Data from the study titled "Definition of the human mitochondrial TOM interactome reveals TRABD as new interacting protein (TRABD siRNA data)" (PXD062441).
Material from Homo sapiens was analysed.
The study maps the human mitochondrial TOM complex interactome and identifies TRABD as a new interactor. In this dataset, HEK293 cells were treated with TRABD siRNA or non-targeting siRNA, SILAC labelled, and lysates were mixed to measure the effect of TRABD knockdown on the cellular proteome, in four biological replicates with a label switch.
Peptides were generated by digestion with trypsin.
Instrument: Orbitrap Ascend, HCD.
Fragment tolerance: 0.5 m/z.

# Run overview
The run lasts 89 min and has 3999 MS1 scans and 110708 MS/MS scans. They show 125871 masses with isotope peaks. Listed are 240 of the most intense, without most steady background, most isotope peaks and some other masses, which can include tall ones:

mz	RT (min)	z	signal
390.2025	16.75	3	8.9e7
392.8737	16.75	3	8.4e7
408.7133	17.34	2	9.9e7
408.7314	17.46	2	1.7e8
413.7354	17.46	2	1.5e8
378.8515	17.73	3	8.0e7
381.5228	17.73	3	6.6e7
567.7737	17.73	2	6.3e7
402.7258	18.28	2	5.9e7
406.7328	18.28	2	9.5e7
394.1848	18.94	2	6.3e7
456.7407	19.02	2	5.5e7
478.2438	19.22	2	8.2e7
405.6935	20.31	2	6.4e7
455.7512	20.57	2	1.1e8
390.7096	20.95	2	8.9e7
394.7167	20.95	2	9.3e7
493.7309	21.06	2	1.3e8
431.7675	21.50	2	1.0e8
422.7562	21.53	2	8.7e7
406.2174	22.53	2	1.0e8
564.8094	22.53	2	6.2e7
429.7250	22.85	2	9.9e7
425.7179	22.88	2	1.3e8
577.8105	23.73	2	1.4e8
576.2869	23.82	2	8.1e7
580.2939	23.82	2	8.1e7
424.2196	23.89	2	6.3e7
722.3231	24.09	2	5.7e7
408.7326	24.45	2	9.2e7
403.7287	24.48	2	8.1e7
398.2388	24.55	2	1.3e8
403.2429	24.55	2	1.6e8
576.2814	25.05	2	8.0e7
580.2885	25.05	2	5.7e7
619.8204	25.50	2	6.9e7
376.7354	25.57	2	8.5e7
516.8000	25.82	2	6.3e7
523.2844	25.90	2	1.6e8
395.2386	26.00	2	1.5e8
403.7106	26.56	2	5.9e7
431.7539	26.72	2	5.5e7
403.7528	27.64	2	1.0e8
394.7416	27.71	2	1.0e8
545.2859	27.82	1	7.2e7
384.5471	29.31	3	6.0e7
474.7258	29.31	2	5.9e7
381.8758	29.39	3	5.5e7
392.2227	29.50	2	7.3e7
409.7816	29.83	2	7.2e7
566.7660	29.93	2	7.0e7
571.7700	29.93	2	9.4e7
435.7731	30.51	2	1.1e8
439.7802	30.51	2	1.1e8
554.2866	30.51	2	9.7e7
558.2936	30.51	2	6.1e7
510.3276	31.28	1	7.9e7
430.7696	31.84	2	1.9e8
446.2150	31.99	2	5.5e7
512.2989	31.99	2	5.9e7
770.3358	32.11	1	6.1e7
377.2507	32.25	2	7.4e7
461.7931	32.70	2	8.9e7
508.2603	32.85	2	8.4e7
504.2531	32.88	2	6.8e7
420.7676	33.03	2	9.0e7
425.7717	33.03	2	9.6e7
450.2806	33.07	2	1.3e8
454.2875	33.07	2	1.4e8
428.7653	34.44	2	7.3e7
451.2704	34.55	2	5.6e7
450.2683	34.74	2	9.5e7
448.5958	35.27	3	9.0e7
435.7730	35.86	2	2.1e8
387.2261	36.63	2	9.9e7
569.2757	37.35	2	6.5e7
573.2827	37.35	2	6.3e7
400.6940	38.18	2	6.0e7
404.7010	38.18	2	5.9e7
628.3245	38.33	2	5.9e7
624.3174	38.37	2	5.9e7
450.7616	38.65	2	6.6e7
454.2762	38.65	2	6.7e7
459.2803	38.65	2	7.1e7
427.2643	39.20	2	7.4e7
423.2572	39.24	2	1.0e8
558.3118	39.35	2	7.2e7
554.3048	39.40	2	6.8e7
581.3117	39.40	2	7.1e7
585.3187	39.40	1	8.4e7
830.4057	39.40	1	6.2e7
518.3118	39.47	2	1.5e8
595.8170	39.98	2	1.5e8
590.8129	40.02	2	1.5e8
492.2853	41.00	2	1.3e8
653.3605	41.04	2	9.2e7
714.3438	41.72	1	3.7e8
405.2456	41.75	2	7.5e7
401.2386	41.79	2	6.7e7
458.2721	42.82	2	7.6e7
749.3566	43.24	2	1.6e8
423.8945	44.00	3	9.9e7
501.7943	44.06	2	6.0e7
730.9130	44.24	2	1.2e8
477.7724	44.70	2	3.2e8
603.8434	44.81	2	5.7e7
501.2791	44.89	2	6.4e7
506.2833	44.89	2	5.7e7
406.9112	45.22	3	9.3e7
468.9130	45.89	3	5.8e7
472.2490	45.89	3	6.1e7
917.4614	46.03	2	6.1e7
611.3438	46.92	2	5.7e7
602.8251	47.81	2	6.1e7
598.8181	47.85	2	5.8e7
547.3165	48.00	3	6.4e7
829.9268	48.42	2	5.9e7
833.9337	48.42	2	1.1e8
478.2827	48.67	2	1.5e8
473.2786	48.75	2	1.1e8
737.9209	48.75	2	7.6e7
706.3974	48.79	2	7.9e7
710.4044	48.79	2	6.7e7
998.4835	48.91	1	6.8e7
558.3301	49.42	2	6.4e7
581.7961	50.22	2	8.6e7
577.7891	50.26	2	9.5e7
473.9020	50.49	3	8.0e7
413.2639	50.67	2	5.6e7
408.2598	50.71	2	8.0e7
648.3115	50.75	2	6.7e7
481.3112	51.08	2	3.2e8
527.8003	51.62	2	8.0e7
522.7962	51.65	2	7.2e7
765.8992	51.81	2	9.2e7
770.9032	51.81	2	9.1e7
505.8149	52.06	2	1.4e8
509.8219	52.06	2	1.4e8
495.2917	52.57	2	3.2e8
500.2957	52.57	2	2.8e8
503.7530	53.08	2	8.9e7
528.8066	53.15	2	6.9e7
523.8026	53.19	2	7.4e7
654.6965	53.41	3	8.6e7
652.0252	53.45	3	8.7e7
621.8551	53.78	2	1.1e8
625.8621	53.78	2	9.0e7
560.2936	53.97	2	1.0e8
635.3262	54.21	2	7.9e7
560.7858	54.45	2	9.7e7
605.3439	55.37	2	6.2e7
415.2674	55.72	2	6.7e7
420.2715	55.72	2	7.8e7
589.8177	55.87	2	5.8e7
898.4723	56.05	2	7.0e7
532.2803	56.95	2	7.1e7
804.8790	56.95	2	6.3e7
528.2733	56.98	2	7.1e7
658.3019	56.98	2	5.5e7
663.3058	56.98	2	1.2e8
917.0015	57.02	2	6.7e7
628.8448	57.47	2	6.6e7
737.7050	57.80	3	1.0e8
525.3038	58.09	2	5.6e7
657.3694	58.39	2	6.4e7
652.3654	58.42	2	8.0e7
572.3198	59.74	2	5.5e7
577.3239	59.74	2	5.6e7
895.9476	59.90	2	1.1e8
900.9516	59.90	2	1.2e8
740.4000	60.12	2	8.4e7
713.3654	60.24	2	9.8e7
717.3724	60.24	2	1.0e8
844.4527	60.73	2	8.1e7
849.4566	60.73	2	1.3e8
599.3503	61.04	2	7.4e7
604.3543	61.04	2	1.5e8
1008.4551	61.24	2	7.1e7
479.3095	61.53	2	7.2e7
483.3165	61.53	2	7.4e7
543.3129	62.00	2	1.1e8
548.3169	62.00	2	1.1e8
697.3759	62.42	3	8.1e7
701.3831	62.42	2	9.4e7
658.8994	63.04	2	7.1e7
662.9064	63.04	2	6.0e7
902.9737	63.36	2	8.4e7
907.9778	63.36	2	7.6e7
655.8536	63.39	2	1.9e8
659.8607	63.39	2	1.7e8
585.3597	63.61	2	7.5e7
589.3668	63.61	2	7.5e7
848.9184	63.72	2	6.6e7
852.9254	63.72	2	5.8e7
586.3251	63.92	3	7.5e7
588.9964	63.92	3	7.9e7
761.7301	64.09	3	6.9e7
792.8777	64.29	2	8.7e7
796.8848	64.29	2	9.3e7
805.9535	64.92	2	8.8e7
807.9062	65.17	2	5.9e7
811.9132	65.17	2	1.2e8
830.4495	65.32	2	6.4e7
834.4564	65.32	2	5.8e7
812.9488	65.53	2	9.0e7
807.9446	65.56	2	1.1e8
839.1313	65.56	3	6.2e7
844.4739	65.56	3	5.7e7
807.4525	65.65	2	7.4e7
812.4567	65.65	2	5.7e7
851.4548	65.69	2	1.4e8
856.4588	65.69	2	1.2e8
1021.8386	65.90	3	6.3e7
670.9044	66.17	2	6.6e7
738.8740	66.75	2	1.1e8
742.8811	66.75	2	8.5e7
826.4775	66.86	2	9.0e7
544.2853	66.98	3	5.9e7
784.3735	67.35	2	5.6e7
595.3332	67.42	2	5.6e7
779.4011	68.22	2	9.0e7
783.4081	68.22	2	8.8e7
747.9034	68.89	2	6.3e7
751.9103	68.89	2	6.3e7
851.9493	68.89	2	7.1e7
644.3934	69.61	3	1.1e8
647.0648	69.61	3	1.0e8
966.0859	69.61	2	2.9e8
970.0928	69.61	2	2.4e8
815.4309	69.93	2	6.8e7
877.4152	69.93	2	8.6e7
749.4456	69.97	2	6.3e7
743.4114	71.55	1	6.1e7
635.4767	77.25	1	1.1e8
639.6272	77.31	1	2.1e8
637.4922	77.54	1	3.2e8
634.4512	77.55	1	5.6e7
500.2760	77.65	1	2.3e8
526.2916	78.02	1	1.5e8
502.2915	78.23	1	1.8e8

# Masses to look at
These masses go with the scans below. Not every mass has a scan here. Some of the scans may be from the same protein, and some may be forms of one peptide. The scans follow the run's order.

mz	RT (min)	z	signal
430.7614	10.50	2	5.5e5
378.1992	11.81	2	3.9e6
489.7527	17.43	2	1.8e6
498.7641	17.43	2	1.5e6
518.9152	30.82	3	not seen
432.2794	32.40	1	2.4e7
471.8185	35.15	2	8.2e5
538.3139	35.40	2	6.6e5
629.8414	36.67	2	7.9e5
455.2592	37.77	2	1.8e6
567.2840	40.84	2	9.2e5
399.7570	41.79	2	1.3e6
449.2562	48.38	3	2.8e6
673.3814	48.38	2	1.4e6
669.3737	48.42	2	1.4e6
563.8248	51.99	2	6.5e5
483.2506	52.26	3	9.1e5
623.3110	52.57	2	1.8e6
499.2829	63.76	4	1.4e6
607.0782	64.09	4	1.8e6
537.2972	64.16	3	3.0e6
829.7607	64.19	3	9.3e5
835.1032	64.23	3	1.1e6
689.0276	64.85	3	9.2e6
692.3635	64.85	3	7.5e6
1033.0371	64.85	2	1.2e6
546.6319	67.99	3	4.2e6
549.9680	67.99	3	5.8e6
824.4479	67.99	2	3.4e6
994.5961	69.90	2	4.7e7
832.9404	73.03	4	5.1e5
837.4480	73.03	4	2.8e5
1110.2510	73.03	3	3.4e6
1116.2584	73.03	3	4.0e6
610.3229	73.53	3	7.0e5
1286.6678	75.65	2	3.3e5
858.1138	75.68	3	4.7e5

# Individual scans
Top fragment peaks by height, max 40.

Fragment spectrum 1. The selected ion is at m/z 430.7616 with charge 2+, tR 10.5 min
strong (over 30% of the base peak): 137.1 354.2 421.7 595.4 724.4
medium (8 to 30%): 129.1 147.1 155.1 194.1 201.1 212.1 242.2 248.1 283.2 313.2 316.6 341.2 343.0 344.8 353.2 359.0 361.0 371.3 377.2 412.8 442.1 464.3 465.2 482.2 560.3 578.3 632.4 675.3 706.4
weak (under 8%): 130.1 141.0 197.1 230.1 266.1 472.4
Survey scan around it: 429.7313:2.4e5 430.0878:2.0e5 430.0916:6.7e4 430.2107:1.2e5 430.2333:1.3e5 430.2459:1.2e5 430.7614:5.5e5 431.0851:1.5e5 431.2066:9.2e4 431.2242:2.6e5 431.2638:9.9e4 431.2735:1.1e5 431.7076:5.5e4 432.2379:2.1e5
Explained peaks: 137.1 y1-H2O | 155.1 y1 | 194.1 y2-H2O | 212.1 y2 | 248.1 b2-H2O | 283.2 y3 | 354.2 y4 | 421.7 parent-H2O 2+ | 465.2 y5-NH3 | 482.2 y5 | 560.3 b5-H2O | 578.3 b5 | 595.4 y6 | 632.4 b6-NH3 | 706.4 b7 | 724.4 y7
Possible peptides:
#1 K[Label:13C(6)15N(2)]ELQAAGK[Label:13C(6)15N(2)] (0.99)
From: Glucose-6-phosphate isomerase (GPI, P06744)

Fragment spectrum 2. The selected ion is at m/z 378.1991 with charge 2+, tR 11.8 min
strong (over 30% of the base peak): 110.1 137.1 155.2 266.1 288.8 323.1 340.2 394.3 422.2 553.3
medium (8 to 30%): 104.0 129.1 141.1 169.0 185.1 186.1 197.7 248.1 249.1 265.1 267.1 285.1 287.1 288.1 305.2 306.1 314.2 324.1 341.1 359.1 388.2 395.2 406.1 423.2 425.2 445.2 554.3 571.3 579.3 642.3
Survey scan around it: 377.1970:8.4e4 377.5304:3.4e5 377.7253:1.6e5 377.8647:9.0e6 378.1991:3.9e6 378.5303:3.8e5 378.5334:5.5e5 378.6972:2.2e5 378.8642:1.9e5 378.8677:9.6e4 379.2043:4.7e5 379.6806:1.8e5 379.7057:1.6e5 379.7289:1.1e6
Explained peaks: 185.1 y1 or b2 | 314.2 y2 or b3 | 571.3 y5 or b6 | 642.3 y6
Possible peptides:
#1 LAEGAER[Label:13C(6)15N(4)] (0.75)
#2 other (0.25)
From: Coatomer subunit beta' (COPB2, P35606), if the peptide is right

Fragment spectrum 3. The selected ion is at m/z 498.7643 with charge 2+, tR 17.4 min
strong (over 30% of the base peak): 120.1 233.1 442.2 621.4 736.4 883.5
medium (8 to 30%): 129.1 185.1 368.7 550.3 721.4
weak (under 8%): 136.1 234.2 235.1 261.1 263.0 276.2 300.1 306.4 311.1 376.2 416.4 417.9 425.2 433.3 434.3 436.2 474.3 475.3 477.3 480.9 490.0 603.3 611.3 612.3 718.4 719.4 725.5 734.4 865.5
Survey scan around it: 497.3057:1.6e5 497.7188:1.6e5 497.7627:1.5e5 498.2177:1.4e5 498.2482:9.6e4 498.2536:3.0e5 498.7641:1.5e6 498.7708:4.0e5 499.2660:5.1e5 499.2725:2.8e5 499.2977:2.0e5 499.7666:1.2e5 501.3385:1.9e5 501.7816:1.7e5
Explained peaks: 120.1 F immonium | 185.1 y1 | 233.1 a2 | 261.1 b2 | 300.1 y2 | 311.1 y5 2+ | 368.7 y6 2+ | 376.2 b3 | 436.2 y3 | 442.2 y7 2+ | 550.3 y4 | 603.3 y5-H2O | 621.4 y5 | 718.4 y6-H2O | 736.4 y6 | 865.5 y7-H2O | 883.5 y7
Possible peptides:
#1 LFDANK[Label:13C(6)15N(2)]DR[Label:13C(6)15N(4)] (0.99)
From: Glucose-6-phosphate isomerase (GPI, P06744)

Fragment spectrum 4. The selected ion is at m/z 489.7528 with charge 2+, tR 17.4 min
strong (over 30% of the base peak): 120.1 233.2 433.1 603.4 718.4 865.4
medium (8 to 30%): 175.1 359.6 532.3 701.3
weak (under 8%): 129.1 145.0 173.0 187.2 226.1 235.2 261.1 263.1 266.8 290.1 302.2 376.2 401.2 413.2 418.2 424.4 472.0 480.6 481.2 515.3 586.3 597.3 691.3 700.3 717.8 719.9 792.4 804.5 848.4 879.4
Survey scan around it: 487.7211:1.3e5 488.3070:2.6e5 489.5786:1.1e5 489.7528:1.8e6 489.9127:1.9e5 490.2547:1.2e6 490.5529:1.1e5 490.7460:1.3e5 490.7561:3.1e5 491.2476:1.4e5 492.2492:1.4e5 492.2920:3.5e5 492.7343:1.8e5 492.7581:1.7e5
Compared with scan 3, this peptide measures about 18.02 Da lighter. Recurring here: scan 3's b2 and b3. Moved by the same mass, divided by the ion's charge: scan 3's y3 to 418.2, y4 to 532.3, y5 to 603.4, y5 2+ to 302.2, y6 to 718.4.
Explained peaks: 120.1 F immonium | 175.1 y1 | 233.2 a2 | 261.1 b2 | 266.8 y4 2+ | 290.1 y2 | 302.2 y5 2+ | 359.6 y6 2+ | 376.2 b3 | 401.2 y3-NH3 | 418.2 y3 | 433.1 y7 2+ | 515.3 y4-NH3 | 532.3 y4 | 586.3 y5-NH3 | 603.4 y5 | 700.3 y6-H2O | 701.3 y6-NH3 | 718.4 y6 | 804.5 b7 | 848.4 y7-NH3 | 865.4 y7
Possible peptides:
#1 LFDANKDR (0.99)
From: Glucose-6-phosphate isomerase (GPI, P06744)

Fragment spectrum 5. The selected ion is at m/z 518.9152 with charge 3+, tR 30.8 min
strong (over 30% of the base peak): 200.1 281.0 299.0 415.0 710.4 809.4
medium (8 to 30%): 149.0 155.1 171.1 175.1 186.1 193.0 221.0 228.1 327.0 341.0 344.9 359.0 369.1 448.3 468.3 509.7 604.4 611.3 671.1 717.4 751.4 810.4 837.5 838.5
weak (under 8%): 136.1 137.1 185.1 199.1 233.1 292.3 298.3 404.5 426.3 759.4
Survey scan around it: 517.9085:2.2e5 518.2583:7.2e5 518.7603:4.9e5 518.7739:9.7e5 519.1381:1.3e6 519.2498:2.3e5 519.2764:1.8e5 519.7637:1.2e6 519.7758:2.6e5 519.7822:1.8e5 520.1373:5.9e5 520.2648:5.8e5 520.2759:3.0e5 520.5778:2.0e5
Explained peaks: 185.1 y1 | 186.1 a2 | 327.0 b3-H2O | 369.1 y3 | 404.5 y10 3+ | 448.3 y7 2+ | 671.1 y11 2+ | 759.4 y6
Possible peptides:
#1 NVMEEGK[Label:13C(6)15N(2)]DFQPSR[Label:13C(6)15N(4)] (0.35)
#2 other (0.65)
From: Coatomer subunit beta' (COPB2, P35606), if the peptide is right

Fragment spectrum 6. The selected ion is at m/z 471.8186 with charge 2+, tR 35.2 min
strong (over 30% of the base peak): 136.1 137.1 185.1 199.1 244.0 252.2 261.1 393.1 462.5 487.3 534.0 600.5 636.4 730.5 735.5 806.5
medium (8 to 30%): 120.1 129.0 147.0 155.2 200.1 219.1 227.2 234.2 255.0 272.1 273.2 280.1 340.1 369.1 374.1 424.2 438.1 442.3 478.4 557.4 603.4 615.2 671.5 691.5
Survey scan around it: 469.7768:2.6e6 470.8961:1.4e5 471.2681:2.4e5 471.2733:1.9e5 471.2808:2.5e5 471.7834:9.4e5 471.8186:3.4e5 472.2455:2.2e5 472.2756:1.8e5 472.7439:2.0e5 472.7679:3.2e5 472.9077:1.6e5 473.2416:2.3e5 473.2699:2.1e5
Explained peaks: 137.1 y1-H2O | 155.2 y1 | 234.2 y2-H2O | 252.2 y2 | 462.5 parent-H2O 2+ | 636.4 y6 | 691.5 b7 | 735.5 y7 | 806.5 y8
Possible peptides:
#1 K[Label:13C(6)15N(2)]AVAISLPK[Label:13C(6)15N(2)] (0.99)
From: Serpin H1 (SERPINH1, P50454)

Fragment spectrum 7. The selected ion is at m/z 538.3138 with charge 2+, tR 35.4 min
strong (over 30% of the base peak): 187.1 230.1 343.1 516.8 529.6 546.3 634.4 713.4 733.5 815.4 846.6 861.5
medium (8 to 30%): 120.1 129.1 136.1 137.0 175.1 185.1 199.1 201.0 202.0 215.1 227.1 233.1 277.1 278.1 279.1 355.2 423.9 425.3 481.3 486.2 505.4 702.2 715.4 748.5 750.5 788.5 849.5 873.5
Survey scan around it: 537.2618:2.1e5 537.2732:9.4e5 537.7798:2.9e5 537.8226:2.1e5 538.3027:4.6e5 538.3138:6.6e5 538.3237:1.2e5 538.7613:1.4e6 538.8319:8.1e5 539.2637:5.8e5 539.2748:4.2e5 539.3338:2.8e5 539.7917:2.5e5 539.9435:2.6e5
Explained peaks: 185.1 y1 | 202.0 a2 | 230.1 b2 | 343.1 b3 | 423.9 y7 2+ | 425.3 b4-NH3 | 481.3 y8 2+ | 505.4 y4 | 529.6 parent-H2O 2+ | 634.4 y5 | 715.4 y6-H2O | 733.5 y6 | 846.6 y7 | 873.5 b8-H2O
Possible peptides:
#1 NDLVEALK[Label:13C(6)15N(2)]R[Label:13C(6)15N(4)] (0.99)
From: F-actin-capping protein subunit beta (CAPZB, P47756)

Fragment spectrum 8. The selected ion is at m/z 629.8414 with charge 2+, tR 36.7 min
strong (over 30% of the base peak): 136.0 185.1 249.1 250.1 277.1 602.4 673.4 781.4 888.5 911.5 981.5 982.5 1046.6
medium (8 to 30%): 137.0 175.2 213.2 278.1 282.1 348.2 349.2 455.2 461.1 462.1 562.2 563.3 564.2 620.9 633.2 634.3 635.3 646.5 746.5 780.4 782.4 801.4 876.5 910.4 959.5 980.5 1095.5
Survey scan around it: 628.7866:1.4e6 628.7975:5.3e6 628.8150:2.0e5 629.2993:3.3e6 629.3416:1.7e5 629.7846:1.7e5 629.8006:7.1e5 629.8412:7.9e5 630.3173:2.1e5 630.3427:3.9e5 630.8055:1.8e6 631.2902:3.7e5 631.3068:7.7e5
Explained peaks: 185.1 y1 or a2 | 213.2 b2 | 282.1 b3-H2O | 455.2 y4 | 602.4 y5 | 620.9 parent-H2O 2+ | 673.4 y6 | 801.4 y7 | 888.5 y8 | 959.5 y9 | 1046.6 y10
Possible peptides:
#1 VLSASQAFAAQR[Label:13C(6)15N(4)] (0.99)
From: 1-acyl-sn-glycerol-3-phosphate acyltransferase epsilon (AGPAT5, Q9NUQ2)

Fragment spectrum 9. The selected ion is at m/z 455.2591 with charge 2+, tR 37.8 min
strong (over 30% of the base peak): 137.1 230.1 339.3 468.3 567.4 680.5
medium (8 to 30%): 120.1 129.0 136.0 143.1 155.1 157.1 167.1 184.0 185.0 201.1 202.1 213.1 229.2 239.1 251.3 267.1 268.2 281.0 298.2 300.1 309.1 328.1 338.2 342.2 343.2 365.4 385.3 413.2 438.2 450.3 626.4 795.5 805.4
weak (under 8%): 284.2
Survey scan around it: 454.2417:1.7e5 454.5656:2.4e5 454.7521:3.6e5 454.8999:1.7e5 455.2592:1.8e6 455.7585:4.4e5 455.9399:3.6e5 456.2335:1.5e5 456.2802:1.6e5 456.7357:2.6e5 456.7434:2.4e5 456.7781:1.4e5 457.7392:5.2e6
Compared with scan 7, this peptide measures about 166.11 Da lighter. Shared peaks include scan 7's b2 and b3. Moved by the same mass: scan 7's y4 to 339.3 (y3 here), y5 to 468.3 (y4 here), y6 to 567.4 (y5 here), y7 to 680.5 (y6 here).
Explained peaks: 137.1 y1-H2O | 155.1 y1 | 202.1 a2 | 213.1 b2-NH3 | 230.1 b2 | 268.2 y2 | 284.2 y5 2+ | 339.3 y3 | 343.2 b3 | 450.3 y4-H2O | 468.3 y4 | 567.4 y5 | 680.5 y6 | 795.5 y7
Possible peptides:
#1 NDLVEALK[Label:13C(6)15N(2)] (0.99)
From: F-actin-capping protein subunit beta (CAPZB, P47756)

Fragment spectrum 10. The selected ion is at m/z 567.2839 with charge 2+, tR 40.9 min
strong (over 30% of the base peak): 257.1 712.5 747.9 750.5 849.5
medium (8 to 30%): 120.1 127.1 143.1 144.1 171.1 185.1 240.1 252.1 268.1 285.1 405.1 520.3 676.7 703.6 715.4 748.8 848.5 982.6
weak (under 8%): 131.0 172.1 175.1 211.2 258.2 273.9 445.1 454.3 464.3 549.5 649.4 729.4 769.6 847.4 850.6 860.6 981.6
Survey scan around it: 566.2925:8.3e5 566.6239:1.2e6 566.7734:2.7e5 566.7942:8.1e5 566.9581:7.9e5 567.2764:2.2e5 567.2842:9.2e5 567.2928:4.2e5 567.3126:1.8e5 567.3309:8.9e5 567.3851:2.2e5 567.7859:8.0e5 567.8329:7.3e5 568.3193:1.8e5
Explained peaks: 175.1 y1 | 257.1 a2 | 268.1 b2-NH3 | 285.1 b2 | 405.1 y3 | 520.3 y4 | 649.4 y5 | 729.4 b6 | 750.5 y6 | 849.5 y7 | 850.6 y7 isotope
Possible peptides:
#1 [Carbamidomethyl]-NLVTEDVMR (0.85)
#2 other (0.15)
From: Glucose-6-phosphate isomerase (GPI, P06744)

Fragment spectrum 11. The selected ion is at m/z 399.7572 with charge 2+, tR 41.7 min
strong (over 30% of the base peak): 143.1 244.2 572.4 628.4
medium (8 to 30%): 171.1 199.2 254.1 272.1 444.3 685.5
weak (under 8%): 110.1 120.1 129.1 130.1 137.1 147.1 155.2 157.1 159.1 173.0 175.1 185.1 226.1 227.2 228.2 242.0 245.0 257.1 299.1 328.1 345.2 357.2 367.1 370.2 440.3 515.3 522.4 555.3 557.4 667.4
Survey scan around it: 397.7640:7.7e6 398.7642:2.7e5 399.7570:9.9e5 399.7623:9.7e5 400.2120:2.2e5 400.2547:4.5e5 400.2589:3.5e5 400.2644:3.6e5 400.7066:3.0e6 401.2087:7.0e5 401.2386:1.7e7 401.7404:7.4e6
Explained peaks: 129.1 y1-H2O | 130.1 y1-NH3 | 143.1 a2 | 147.1 y1 | 171.1 b2 | 226.1 y2-H2O | 244.2 y2 | 357.2 y3 | 444.3 y4 | 555.3 b6 | 557.4 y5 | 628.4 y6
Possible peptides:
#1 AVAISLPK (0.98)
From: Serpin H1 (SERPINH1, P50454)

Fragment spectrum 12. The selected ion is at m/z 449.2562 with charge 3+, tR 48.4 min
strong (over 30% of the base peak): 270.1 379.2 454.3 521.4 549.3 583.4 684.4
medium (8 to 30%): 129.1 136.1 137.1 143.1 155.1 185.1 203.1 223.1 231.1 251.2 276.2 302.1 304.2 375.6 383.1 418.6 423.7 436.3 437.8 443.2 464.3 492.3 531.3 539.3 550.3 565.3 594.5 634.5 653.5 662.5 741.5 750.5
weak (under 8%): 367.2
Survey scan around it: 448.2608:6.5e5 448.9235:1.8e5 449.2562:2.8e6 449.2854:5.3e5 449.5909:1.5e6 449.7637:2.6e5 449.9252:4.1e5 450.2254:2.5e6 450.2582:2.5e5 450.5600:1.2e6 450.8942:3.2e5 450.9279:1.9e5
Explained peaks: 137.1 y1-H2O | 155.1 y1 | 223.1 a2 | 251.2 b2 | 270.1 y2 | 304.2 b3-H2O | 379.2 b4 | 383.1 y3 | 436.3 y4-H2O | 437.8 b9-H2O 2+ | 454.3 y4 | 464.3 a5 | 492.3 b5 | 531.3 b6-H2O | 549.3 b6 | 550.3 b6 isotope | 565.3 y5-H2O | 583.4 y5 | 662.5 b7 | 684.4 y6
Possible peptides:
#1 HLAGLGLTEAIDK[Label:13C(6)15N(2)] (0.99)
From: Serpin H1 (SERPINH1, P50454)

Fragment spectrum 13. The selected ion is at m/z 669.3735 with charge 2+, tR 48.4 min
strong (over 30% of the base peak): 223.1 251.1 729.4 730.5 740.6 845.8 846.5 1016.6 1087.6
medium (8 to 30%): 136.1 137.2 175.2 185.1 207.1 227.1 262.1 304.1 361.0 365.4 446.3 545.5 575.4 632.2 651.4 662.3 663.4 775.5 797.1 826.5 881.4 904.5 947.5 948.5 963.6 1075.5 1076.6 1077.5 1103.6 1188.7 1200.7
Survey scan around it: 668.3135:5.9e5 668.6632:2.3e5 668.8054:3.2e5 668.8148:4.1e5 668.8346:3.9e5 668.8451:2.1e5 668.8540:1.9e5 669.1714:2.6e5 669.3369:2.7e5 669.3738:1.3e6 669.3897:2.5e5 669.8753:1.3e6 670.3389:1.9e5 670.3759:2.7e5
Relative to scan 12, the neutral mass is about 8.01 Da lighter. The peaks in common include that scan's b2 and b7. Moved by the same mass: scan 12's y2 to 262.1, y4 to 446.3, y5 to 575.4.
Explained peaks: 223.1 a2 | 251.1 b2 | 262.1 y2 | 304.1 b3-H2O | 446.3 y4 | 575.4 y5 | 662.3 b7 | 846.5 y8 | 963.6 b10 | 1016.6 y10 | 1076.6 b11 | 1077.5 b11 isotope | 1087.6 y11 | 1200.7 y12
Possible peptides:
#1 HLAGLGLTEAIDK (0.99)
From: Serpin H1 (SERPINH1, P50454)

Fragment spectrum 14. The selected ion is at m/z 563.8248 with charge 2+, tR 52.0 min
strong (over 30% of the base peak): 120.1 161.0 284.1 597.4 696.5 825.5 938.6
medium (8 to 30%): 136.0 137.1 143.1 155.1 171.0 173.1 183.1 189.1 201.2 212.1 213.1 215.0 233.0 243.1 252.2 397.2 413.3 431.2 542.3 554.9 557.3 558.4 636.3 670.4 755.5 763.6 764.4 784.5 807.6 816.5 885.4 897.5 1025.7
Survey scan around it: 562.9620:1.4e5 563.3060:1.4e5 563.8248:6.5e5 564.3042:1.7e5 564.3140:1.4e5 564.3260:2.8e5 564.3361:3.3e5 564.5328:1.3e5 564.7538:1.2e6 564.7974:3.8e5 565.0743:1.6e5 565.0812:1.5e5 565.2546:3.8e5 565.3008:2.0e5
Explained peaks: 155.1 y1 | 161.0 a2 | 171.0 b2-H2O | 189.1 b2 | 284.1 y2 | 397.2 y3 | 413.3 b4-H2O or y7 2+ | 431.2 b4 | 554.9 parent-H2O 2+ | 597.4 y5 | 696.5 y6 | 825.5 y7 | 938.6 y8 | 1025.7 y9
Possible peptides:
#1 TSLEVSLLEK[Label:13C(6)15N(2)] (0.99)
From: Proteasome assembly chaperone 1 (PSMG1, O95456)

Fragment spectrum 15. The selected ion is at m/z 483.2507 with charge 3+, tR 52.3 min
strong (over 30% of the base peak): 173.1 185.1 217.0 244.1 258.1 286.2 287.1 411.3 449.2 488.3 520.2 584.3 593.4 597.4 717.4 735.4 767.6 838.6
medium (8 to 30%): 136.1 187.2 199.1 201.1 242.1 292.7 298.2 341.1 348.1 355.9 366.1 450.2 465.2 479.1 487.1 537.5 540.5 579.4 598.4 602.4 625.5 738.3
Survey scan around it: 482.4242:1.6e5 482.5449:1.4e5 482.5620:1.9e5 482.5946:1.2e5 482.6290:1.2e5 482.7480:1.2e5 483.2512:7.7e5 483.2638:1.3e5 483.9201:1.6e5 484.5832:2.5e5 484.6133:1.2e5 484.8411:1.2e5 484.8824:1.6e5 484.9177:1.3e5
Explained peaks: 185.1 y1 | 217.0 a2 | 298.2 y2 | 341.1 b6 2+ | 355.9 y6 2+ | 411.3 y3 | 488.3 y9 2+ | 540.5 y4 | 579.4 y5-H2O | 597.4 y5 | 598.4 y5 isotope | 602.4 y11 2+ | 738.3 b7 | 767.6 y7 | 838.6 y8
Possible peptides:
#1 DEEVHAGLGELLR[Label:13C(6)15N(4)] (0.99)
From: Serpin H1 (SERPINH1, P50454)

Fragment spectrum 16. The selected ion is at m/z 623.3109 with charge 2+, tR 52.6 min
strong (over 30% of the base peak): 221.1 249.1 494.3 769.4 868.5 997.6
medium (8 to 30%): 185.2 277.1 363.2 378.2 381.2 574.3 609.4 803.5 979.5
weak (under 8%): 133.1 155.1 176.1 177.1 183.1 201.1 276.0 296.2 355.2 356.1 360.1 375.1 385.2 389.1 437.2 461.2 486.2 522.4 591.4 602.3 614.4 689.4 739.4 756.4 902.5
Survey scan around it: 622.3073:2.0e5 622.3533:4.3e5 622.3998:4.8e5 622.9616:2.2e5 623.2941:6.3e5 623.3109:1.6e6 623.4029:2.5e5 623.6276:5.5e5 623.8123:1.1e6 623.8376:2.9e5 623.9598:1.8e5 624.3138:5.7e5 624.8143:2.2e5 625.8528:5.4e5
Explained peaks: 185.2 y1 | 221.1 a2 | 249.1 b2 | 296.2 y5-H2O 2+ | 360.1 b3-H2O | 363.2 y3-H2O | 378.2 b3 | 381.2 y3 | 385.2 y6 2+ | 494.3 y4 | 591.4 y5-H2O | 609.4 y5 | 614.4 parent-H2O 2+ | 769.4 y6 | 868.5 y7 | 979.5 y8-H2O | 997.6 y8
Possible peptides:
#1 TFEVC[Carbamidomethyl]DLPVR[Label:13C(6)15N(4)] (0.99)
From: Coatomer subunit beta' (COPB2, P35606)

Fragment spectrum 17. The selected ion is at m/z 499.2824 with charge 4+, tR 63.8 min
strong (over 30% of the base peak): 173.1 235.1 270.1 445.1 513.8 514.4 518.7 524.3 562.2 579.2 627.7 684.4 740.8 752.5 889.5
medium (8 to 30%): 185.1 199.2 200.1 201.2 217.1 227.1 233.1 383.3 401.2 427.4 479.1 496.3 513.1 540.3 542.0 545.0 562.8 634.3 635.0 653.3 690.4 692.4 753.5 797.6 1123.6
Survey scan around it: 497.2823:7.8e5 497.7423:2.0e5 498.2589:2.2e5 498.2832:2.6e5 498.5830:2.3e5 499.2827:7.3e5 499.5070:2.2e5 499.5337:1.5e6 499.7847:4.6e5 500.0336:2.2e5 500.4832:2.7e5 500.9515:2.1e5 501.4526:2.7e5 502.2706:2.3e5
Explained peaks: 173.1 a2 | 185.1 y1 | 201.2 b2 | 270.1 b3-H2O | 383.3 b4-H2O | 401.2 b4 | 427.4 y3 | 496.3 b5-H2O | 513.8 y8 2+ | 514.4 b5 | 524.3 y4 | 562.2 y9 2+ | 627.7 y10 2+ or y16 3+ | 653.3 y5 | 684.4 y11 2+ | 740.8 y12 2+ | 752.5 y6 | 753.5 y6 isotope | 797.6 y13 2+ | 889.5 y7 | 1123.6 y9
Possible peptides:
#1 LSSLIILMPHHVEPLER[Label:13C(6)15N(4)] (0.99)
From: Serpin H1 (SERPINH1, P50454)

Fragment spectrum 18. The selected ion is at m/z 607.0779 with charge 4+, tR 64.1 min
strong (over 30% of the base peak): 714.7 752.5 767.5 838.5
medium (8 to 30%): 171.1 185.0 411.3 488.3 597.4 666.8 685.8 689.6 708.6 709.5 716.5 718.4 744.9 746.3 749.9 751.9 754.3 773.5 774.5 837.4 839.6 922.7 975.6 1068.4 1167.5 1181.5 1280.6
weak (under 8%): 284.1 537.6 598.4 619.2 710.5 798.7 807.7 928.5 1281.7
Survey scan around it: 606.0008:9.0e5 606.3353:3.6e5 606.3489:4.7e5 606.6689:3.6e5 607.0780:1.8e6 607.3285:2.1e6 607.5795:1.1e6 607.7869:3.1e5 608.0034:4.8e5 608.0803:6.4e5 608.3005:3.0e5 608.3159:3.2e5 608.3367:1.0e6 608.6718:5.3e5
Compared with scan 15, the neutral mass is about 977.55 Da heavier. The peaks in common include that scan's y1, y3, y5, y7, y8 and y9 2+.
Explained peaks: 171.1 b2 | 185.0 y1 | 284.1 b3 | 411.3 y3 | 488.3 y9 2+ | 597.4 y5 | 619.2 y16 3+ | 666.8 y12 2+ | 685.8 y18 3+ | 714.7 y19 3+ | 752.5 y20 3+ | 767.5 y7 | 798.7 y14-H2O 2+ | 807.7 y14 2+ | 838.5 y8 | 839.6 y8 isotope | 975.6 y9
Possible peptides:
#1 AVLSAEQLR[Label:13C(6)15N(4)]DEEVHAGLGELLR[Label:13C(6)15N(4)] (0.99)
From: Serpin H1 (SERPINH1, P50454)

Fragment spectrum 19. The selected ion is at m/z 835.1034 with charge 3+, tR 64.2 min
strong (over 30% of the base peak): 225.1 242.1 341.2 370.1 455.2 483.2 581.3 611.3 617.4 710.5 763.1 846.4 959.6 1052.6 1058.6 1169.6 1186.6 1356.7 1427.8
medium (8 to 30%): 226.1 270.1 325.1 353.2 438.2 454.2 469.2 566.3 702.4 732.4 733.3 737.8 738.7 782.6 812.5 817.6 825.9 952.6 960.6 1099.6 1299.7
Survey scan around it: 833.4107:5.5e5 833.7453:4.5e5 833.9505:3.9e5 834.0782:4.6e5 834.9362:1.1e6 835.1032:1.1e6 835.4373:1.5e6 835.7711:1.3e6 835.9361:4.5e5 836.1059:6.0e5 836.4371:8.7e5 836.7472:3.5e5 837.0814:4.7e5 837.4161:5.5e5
Explained peaks: 469.2 b5-H2O | 581.3 y5 | 702.4 y13 2+ or y19 3+ | 737.8 y14 2+ | 782.6 y21 3+ | 812.5 y7-H2O | 952.6 y17 2+ | 1052.6 y19 2+ | 1299.7 b12
Possible peptides:
#1 SALQSINEWAAQTTDGK[Label:13C(6)15N(2)]LPEVTK[Label:13C(6)15N(2)] (0.85)
#2 other (0.15)
From: Serpin H1 (SERPINH1, P50454)

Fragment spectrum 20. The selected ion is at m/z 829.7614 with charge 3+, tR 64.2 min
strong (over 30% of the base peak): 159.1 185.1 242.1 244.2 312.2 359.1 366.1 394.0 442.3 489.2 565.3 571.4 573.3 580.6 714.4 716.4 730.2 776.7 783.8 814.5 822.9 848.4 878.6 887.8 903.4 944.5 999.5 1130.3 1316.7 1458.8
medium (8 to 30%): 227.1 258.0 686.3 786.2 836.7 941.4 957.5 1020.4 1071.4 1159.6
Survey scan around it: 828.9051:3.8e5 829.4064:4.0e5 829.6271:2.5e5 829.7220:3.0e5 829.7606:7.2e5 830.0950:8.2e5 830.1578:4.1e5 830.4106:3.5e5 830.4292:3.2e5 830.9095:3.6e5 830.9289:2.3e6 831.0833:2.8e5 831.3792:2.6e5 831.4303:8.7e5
Explained peaks: 244.2 a3 | 573.3 y5 | 686.3 y6 or a7 | 714.4 b7 | 730.2 y14 2+ | 814.5 y7 | 822.9 y15 2+ | 887.8 y16 2+ | 944.5 y17 2+ | 1071.4 b20 2+ | 1316.7 y12 | 1458.8 y14
Possible peptides:
#1 SALQSINEWAAQTTDGKLPEVTK (0.90)
From: Serpin H1 (SERPINH1, P50454)

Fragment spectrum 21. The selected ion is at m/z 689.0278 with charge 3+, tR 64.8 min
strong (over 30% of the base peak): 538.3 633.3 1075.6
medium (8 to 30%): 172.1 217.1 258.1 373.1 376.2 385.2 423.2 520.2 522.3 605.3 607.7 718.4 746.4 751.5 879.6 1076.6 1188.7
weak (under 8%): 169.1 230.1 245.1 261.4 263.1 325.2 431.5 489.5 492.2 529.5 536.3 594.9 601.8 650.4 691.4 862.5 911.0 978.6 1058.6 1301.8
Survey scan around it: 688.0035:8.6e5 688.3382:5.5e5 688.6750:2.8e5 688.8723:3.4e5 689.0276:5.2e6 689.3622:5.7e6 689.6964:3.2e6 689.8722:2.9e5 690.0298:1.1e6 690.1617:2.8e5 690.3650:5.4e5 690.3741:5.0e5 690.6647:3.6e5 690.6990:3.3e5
Explained peaks: 217.1 a2 | 245.1 b2 | 376.2 y6 2+ | 385.2 y3 | 522.3 y4 | 529.5 y9-H2O 2+ | 538.3 y9 2+ | 594.9 y10 2+ | 607.7 y15 3+ | 633.3 y5-NH3 | 650.4 y5 | 746.4 b6-H2O | 751.5 y6 | 879.6 y7 | 911.0 y15 2+ | 978.6 y8 | 1058.6 y9-NH3 | 1075.6 y9 | 1076.6 y9 isotope | 1188.7 y10 | 1301.8 y11
Possible peptides:
#1 MIPC[Carbamidomethyl]DFLIPVQTQHPIR (0.99)
From: Glucose-6-phosphate isomerase (GPI, P06744)

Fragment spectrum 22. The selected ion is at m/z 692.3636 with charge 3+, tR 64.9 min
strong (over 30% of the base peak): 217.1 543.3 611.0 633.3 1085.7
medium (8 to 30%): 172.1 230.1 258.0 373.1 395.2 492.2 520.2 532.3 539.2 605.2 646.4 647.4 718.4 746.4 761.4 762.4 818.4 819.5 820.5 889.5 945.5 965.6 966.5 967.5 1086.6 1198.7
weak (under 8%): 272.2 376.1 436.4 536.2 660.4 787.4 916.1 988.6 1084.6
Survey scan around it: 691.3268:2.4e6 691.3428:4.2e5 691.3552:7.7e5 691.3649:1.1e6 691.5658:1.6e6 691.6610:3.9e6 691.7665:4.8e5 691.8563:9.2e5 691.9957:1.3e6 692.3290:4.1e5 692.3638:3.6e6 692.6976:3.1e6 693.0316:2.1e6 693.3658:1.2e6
Relative to scan 21, the neutral mass is about 10.01 Da heavier. Moved by the same mass: that scan's y3 to 395.2, y4 to 532.3, y5 to 660.4, y6 to 761.4, y7 to 889.5.
Explained peaks: 217.1 a2 | 395.2 y3 | 532.3 y4 | 543.3 y9 2+ | 611.0 y15 3+ | 660.4 y5 | 746.4 b6-H2O | 761.4 y6 | 762.4 y6 isotope | 787.4 y13 2+ | 889.5 y7 | 916.1 y15 2+ | 988.6 y8 | 1085.7 y9 | 1086.6 y9 isotope | 1198.7 y10
Possible peptides:
#1 MIPC[Carbamidomethyl]DFLIPVQTQHPIR[Label:13C(6)15N(4)] (0.99)
From: Glucose-6-phosphate isomerase (GPI, P06744)

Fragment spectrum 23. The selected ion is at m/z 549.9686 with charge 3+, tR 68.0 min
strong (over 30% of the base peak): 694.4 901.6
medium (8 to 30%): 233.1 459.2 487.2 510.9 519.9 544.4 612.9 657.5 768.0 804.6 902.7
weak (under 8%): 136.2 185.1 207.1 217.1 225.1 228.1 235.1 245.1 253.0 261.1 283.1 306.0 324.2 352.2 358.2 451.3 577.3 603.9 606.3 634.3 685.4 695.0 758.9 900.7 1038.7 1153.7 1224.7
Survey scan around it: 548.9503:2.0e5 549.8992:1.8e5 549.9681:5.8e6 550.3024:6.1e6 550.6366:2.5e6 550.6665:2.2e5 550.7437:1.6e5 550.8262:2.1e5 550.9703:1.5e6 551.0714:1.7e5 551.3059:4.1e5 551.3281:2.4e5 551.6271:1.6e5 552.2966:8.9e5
Explained peaks: 136.2 Y immonium | 185.1 y1 | 233.1 a2 | 261.1 b2 | 451.3 y7 2+ | 487.2 b8-H2O 2+ | 510.9 y8-H2O 2+ | 519.9 y8 2+ | 544.4 y4 | 577.3 y9 2+ | 603.9 y10-H2O 2+ | 612.9 y10 2+ | 657.5 y5 | 685.4 y11-H2O 2+ | 694.4 y11 2+ | 758.9 y12-H2O 2+ | 768.0 y12 2+ | 804.6 y6 | 901.6 y7 | 902.7 y7 isotope | 1038.7 y8 | 1153.7 y9 | 1224.7 y10
Possible peptides:
#1 LFYADHPFIFLVR[Label:13C(6)15N(4)] (0.99)
From: Serpin H1 (SERPINH1, P50454)

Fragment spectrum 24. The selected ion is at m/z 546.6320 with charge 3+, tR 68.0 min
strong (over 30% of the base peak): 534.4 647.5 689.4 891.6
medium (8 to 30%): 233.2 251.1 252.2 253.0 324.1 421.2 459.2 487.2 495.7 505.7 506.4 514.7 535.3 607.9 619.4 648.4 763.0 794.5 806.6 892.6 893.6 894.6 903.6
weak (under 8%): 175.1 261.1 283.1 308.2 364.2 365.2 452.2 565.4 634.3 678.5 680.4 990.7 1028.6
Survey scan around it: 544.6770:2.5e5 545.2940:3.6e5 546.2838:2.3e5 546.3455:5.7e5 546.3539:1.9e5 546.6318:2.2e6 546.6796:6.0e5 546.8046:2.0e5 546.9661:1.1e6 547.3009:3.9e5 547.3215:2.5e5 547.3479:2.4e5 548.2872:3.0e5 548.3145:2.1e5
Relative to scan 23, the neutral mass is about 10.01 Da lighter. Shared peaks include scan 23's b2. Shifted by that mass: that scan's y1 to 175.1, y4 to 534.4, y5 to 647.5, y6 to 794.5, y7 to 891.6.
Explained peaks: 175.1 y1 | 233.2 a2 | 261.1 b2 | 487.2 b8-H2O 2+ | 514.7 y8 2+ | 534.4 y4 | 535.3 y4 isotope | 607.9 y10 2+ | 647.5 y5 | 648.4 y5 isotope | 680.4 y11-H2O 2+ | 689.4 y11 2+ | 763.0 y12 2+ | 794.5 y6 | 891.6 y7 | 892.6 y7 isotope | 1028.6 y8
Possible peptides:
#1 LFYADHPFIFLVR (0.99)
From: Serpin H1 (SERPINH1, P50454)

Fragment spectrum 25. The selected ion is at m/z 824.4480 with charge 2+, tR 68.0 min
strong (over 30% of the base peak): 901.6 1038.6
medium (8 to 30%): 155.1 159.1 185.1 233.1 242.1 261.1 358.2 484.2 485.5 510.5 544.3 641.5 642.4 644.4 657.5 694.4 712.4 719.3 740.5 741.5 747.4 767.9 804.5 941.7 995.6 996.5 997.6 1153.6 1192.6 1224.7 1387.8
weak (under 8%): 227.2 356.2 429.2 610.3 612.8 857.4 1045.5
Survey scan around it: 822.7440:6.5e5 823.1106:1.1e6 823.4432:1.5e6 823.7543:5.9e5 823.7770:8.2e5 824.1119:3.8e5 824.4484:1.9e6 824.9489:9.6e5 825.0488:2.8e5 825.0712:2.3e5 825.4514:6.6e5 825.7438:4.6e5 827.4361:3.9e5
The same neutral mass as scan 23, in a different charge state and at about the same time. Recurring here: that scan's y6, y7, y8, y9, y10, y10 2+, y11 2+ and y12 2+.
Explained peaks: 185.1 y1 | 233.1 a2 | 261.1 b2 | 544.3 y4 | 610.3 b5 | 612.8 y10 2+ | 657.5 y5 | 694.4 y11 2+ | 747.4 b6 | 767.9 y12 2+ | 804.5 y6 | 901.6 y7 | 1038.6 y8 | 1153.6 y9 | 1224.7 y10 | 1387.8 y11
Possible peptides:
#1 LFYADHPFIFLVR[Label:13C(6)15N(4)] (0.99)
From: Serpin H1 (SERPINH1, P50454)

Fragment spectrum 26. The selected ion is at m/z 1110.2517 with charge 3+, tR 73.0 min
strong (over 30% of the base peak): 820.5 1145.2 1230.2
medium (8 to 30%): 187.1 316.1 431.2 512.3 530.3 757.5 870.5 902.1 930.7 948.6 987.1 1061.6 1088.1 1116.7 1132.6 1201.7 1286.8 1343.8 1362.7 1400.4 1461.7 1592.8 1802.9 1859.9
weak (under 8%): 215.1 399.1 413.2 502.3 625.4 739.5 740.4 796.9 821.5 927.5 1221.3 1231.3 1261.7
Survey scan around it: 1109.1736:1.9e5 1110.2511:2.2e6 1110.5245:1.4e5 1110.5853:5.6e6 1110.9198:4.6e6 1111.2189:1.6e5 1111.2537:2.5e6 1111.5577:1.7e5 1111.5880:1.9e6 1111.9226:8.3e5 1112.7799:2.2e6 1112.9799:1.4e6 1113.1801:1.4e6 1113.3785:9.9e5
Explained peaks: 187.1 a2 | 215.1 b2 | 316.1 b3 | 413.2 b4-H2O | 431.2 b4 | 502.3 a5 | 512.3 b5-H2O | 530.3 b5 | 625.4 b6-H2O | 739.5 b7-H2O | 757.5 b7 | 796.9 y15 2+ | 820.5 y8 | 821.5 y8 isotope | 870.5 b8 | 902.1 y17 2+ | 927.5 b9 | 930.7 y18 2+ | 948.6 y9 | 987.1 y19 2+ | 1061.6 y10 | 1088.1 y21 2+ | 1116.7 y22 2+ | 1132.6 y11 | 1145.2 y23 2+ | 1201.7 y24 2+ | 1221.3 y25-H2O 2+ | 1230.2 y25 2+ | 1261.7 y12 | 1286.8 y26 2+ | 1343.8 y27 2+ | 1362.7 y13 | 1400.4 y28 2+ | 1461.7 y14 | 1592.8 y15 | 1802.9 y17 | 1859.9 y18
Possible peptides:
#1 TITDVINIGIGGSDLGPLMVTEALKPYSSGGPR (0.99)
From: Glucose-6-phosphate isomerase (GPI, P06744)

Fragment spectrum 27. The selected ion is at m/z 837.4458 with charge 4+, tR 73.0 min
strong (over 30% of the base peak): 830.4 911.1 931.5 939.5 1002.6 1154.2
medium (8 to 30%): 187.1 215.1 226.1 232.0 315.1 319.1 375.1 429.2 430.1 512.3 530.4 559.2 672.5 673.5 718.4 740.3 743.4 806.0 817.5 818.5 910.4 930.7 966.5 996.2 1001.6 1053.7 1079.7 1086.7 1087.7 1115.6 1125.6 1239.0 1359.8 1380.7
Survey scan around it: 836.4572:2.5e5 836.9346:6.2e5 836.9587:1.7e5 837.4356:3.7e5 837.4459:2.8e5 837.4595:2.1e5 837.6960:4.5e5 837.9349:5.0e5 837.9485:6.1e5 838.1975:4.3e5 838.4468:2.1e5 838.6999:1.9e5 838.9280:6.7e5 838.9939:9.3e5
Compared with scan 26, this peptide measures about 18.02 Da heavier. The peaks in common include that scan's b2 and b5. Moved by the same mass, divided by the ion's charge: that scan's y9 to 966.5, y10 to 1079.7, y13 to 1380.7, y15 2+ to 806.0, y17 2+ to 911.1.
Explained peaks: 187.1 a2 | 215.1 b2 | 512.3 b5-H2O | 530.4 b5 | 740.3 b7-NH3 or y14 2+ | 806.0 y15 2+ | 830.4 y8 | 910.4 b9-NH3 | 911.1 y17 2+ | 930.7 y18-H2O 2+ | 939.5 y18 2+ | 966.5 y9 | 996.2 y19 2+ | 1053.7 y20 2+ | 1079.7 y10 | 1125.6 y22 2+ or b23-H2O 2+ | 1154.2 y23 2+ | 1239.0 y25 2+ | 1380.7 y13
Possible peptides:
#1 TITDVINIGIGGSDLGPLMVTEALK[Label:13C(6)15N(2)]PYSSGGPR[Label:13C(6)15N(4)] (0.90)
From: Glucose-6-phosphate isomerase (GPI, P06744)

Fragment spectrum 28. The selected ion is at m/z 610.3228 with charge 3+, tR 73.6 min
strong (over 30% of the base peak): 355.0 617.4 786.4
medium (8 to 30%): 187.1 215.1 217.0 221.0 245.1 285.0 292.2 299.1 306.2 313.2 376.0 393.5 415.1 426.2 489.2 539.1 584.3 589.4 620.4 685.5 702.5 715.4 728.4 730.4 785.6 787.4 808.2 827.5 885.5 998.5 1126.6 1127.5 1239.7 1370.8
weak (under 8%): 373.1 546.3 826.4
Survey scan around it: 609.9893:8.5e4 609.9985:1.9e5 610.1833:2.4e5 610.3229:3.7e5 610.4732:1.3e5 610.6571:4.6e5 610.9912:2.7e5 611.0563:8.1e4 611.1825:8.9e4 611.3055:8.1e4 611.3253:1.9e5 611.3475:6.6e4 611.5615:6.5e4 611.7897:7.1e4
Explained peaks: 187.1 a2 | 215.1 b2 | 292.2 y2 | 539.1 y14 3+ | 584.3 y4 | 620.4 y11 2+ | 715.4 y5 | 786.4 y6 | 787.4 y6 isotope | 808.2 y14 2+ | 885.5 y7 | 998.5 y8 | 1126.6 y10 | 1127.5 y10 isotope | 1239.7 y11 | 1370.8 y12
Possible peptides:
#1 LTPFMLGALVAMYEHK[Label:13C(6)15N(2)] (0.99)
From: Glucose-6-phosphate isomerase (GPI, P06744)

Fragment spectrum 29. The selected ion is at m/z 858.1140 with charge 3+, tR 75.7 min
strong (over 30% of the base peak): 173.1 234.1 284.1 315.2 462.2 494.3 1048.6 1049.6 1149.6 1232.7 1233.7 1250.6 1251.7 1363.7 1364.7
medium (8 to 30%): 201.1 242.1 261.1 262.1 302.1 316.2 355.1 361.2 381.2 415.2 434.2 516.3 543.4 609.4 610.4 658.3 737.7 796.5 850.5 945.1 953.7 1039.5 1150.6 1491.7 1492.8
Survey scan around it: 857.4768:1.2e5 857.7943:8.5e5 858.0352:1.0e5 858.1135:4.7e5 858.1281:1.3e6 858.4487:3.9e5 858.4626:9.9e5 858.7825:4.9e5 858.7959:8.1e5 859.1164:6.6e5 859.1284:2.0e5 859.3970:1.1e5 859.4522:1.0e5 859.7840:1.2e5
Explained peaks: 261.1 b2 | 610.4 y6 | 658.3 b6 | 796.5 y7 | 1039.5 y9
Possible peptides:
#1 IFVQGIIWDINSFDQWGVELGK[Label:13C(6)15N(2)] (0.60)
#2 other (0.40)
From: Glucose-6-phosphate isomerase (GPI, P06744), if the peptide is right

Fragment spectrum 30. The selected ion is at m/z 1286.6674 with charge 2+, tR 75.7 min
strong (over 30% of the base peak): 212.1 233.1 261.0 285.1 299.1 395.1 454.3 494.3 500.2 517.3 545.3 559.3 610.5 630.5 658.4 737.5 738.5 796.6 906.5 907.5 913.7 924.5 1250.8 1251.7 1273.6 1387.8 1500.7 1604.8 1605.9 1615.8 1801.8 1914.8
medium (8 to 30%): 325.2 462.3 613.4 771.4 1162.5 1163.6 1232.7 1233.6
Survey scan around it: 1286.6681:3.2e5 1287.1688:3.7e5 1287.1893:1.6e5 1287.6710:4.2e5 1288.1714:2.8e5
Explained peaks: 212.1 y2 | 233.1 a2 | 261.0 b2 | 325.2 y3 | 454.3 y4 | 517.3 a5 | 545.3 b5 | 610.5 y6 | 658.4 b6 | 771.4 b7 | 796.6 y7 | 906.5 y8-H2O | 907.5 y8-NH3 | 924.5 y8 | 1273.6 y11 | 1387.8 y12 | 1500.7 y13 | 1615.8 y14 | 1801.8 y15 | 1914.8 y16
Possible peptides:
#1 IFVQGIIWDINSFDQWGVELGK[Label:13C(6)15N(2)] (0.99)
From: Glucose-6-phosphate isomerase (GPI, P06744)

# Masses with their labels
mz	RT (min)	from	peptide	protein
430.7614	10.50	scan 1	K[Label:13C(6)15N(2)]ELQAAGK[Label:13C(6)15N(2)]	GPI
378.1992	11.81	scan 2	LAEGAER[Label:13C(6)15N(4)] (uncertain)	COPB2, if the peptide is right
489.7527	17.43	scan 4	LFDANKDR	GPI
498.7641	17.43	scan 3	LFDANK[Label:13C(6)15N(2)]DR[Label:13C(6)15N(4)]	GPI
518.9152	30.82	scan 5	NVMEEGK[Label:13C(6)15N(2)]DFQPSR[Label:13C(6)15N(4)] (only a guess)	COPB2, if the peptide is right
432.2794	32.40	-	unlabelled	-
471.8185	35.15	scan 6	K[Label:13C(6)15N(2)]AVAISLPK[Label:13C(6)15N(2)]	SERPINH1
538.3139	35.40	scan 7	NDLVEALK[Label:13C(6)15N(2)]R[Label:13C(6)15N(4)]	CAPZB
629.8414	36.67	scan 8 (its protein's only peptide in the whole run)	VLSASQAFAAQR[Label:13C(6)15N(4)]	AGPAT5 (rests on one peptide)
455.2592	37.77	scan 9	NDLVEALK[Label:13C(6)15N(2)]	CAPZB
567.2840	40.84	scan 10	[Carbamidomethyl]-NLVTEDVMR	GPI
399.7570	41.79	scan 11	AVAISLPK	SERPINH1
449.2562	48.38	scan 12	HLAGLGLTEAIDK[Label:13C(6)15N(2)]	SERPINH1
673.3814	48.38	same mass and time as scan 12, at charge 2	HLAGLGLTEAIDK[Label:13C(6)15N(2)]	SERPINH1
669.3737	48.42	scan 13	HLAGLGLTEAIDK	SERPINH1
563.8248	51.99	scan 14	TSLEVSLLEK[Label:13C(6)15N(2)]	PSMG1
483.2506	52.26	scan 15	DEEVHAGLGELLR[Label:13C(6)15N(4)]	SERPINH1
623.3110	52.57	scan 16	TFEVC[Carbamidomethyl]DLPVR[Label:13C(6)15N(4)]	COPB2
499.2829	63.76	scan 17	LSSLIILMPHHVEPLER[Label:13C(6)15N(4)]	SERPINH1
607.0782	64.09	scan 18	AVLSAEQLR[Label:13C(6)15N(4)]DEEVHAGLGELLR[Label:13C(6)15N(4)]	SERPINH1
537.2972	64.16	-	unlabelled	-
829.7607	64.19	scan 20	SALQSINEWAAQTTDGKLPEVTK	SERPINH1
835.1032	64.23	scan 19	SALQSINEWAAQTTDGK[Label:13C(6)15N(2)]LPEVTK[Label:13C(6)15N(2)]	SERPINH1
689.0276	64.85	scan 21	MIPC[Carbamidomethyl]DFLIPVQTQHPIR	GPI
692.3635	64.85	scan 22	MIPC[Carbamidomethyl]DFLIPVQTQHPIR[Label:13C(6)15N(4)]	GPI
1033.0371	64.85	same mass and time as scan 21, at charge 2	MIPC[Carbamidomethyl]DFLIPVQTQHPIR	GPI
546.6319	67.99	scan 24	LFYADHPFIFLVR	SERPINH1
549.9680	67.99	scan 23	LFYADHPFIFLVR[Label:13C(6)15N(4)]	SERPINH1
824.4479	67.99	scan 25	LFYADHPFIFLVR[Label:13C(6)15N(4)]	SERPINH1
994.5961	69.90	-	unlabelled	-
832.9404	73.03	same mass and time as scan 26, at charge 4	TITDVINIGIGGSDLGPLMVTEALKPYSSGGPR	GPI
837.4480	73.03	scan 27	TITDVINIGIGGSDLGPLMVTEALK[Label:13C(6)15N(2)]PYSSGGPR[Label:13C(6)15N(4)]	GPI
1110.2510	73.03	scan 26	TITDVINIGIGGSDLGPLMVTEALKPYSSGGPR	GPI
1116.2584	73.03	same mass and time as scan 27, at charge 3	TITDVINIGIGGSDLGPLMVTEALK[Label:13C(6)15N(2)]PYSSGGPR[Label:13C(6)15N(4)]	GPI
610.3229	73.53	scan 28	LTPFMLGALVAMYEHK[Label:13C(6)15N(2)]	GPI
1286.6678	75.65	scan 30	IFVQGIIWDINSFDQWGVELGK[Label:13C(6)15N(2)]	GPI
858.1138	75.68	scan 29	IFVQGIIWDINSFDQWGVELGK[Label:13C(6)15N(2)] (uncertain)	GPI, if the peptide is right

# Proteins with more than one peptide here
- Scans 1, 3, 4, 10, 21, 22, 26, 27, 28 and 30: 7 peptides of Glucose-6-phosphate isomerase (GPI, P06744). These scans cover residues 29-36, 58-66, 148-180, 401-417, 447-454 and 482-519 of its 558 residues. Scan 29 may belong here too.
- Scans 6, 11, 12, 13, 15, 17, 18, 19, 20, 23, 24 and 25: 8 peptides of Serpin H1 (SERPINH1, P50454). These scans cover residues 95-116, 168-190, 264-280, 300-308, 320-332 and 381-393 of its 418 residues.
- Scans 7 and 9: 2 peptides of F-actin-capping protein subunit beta (CAPZB, P47756). These scans cover residues 260-268 of its 272 residues.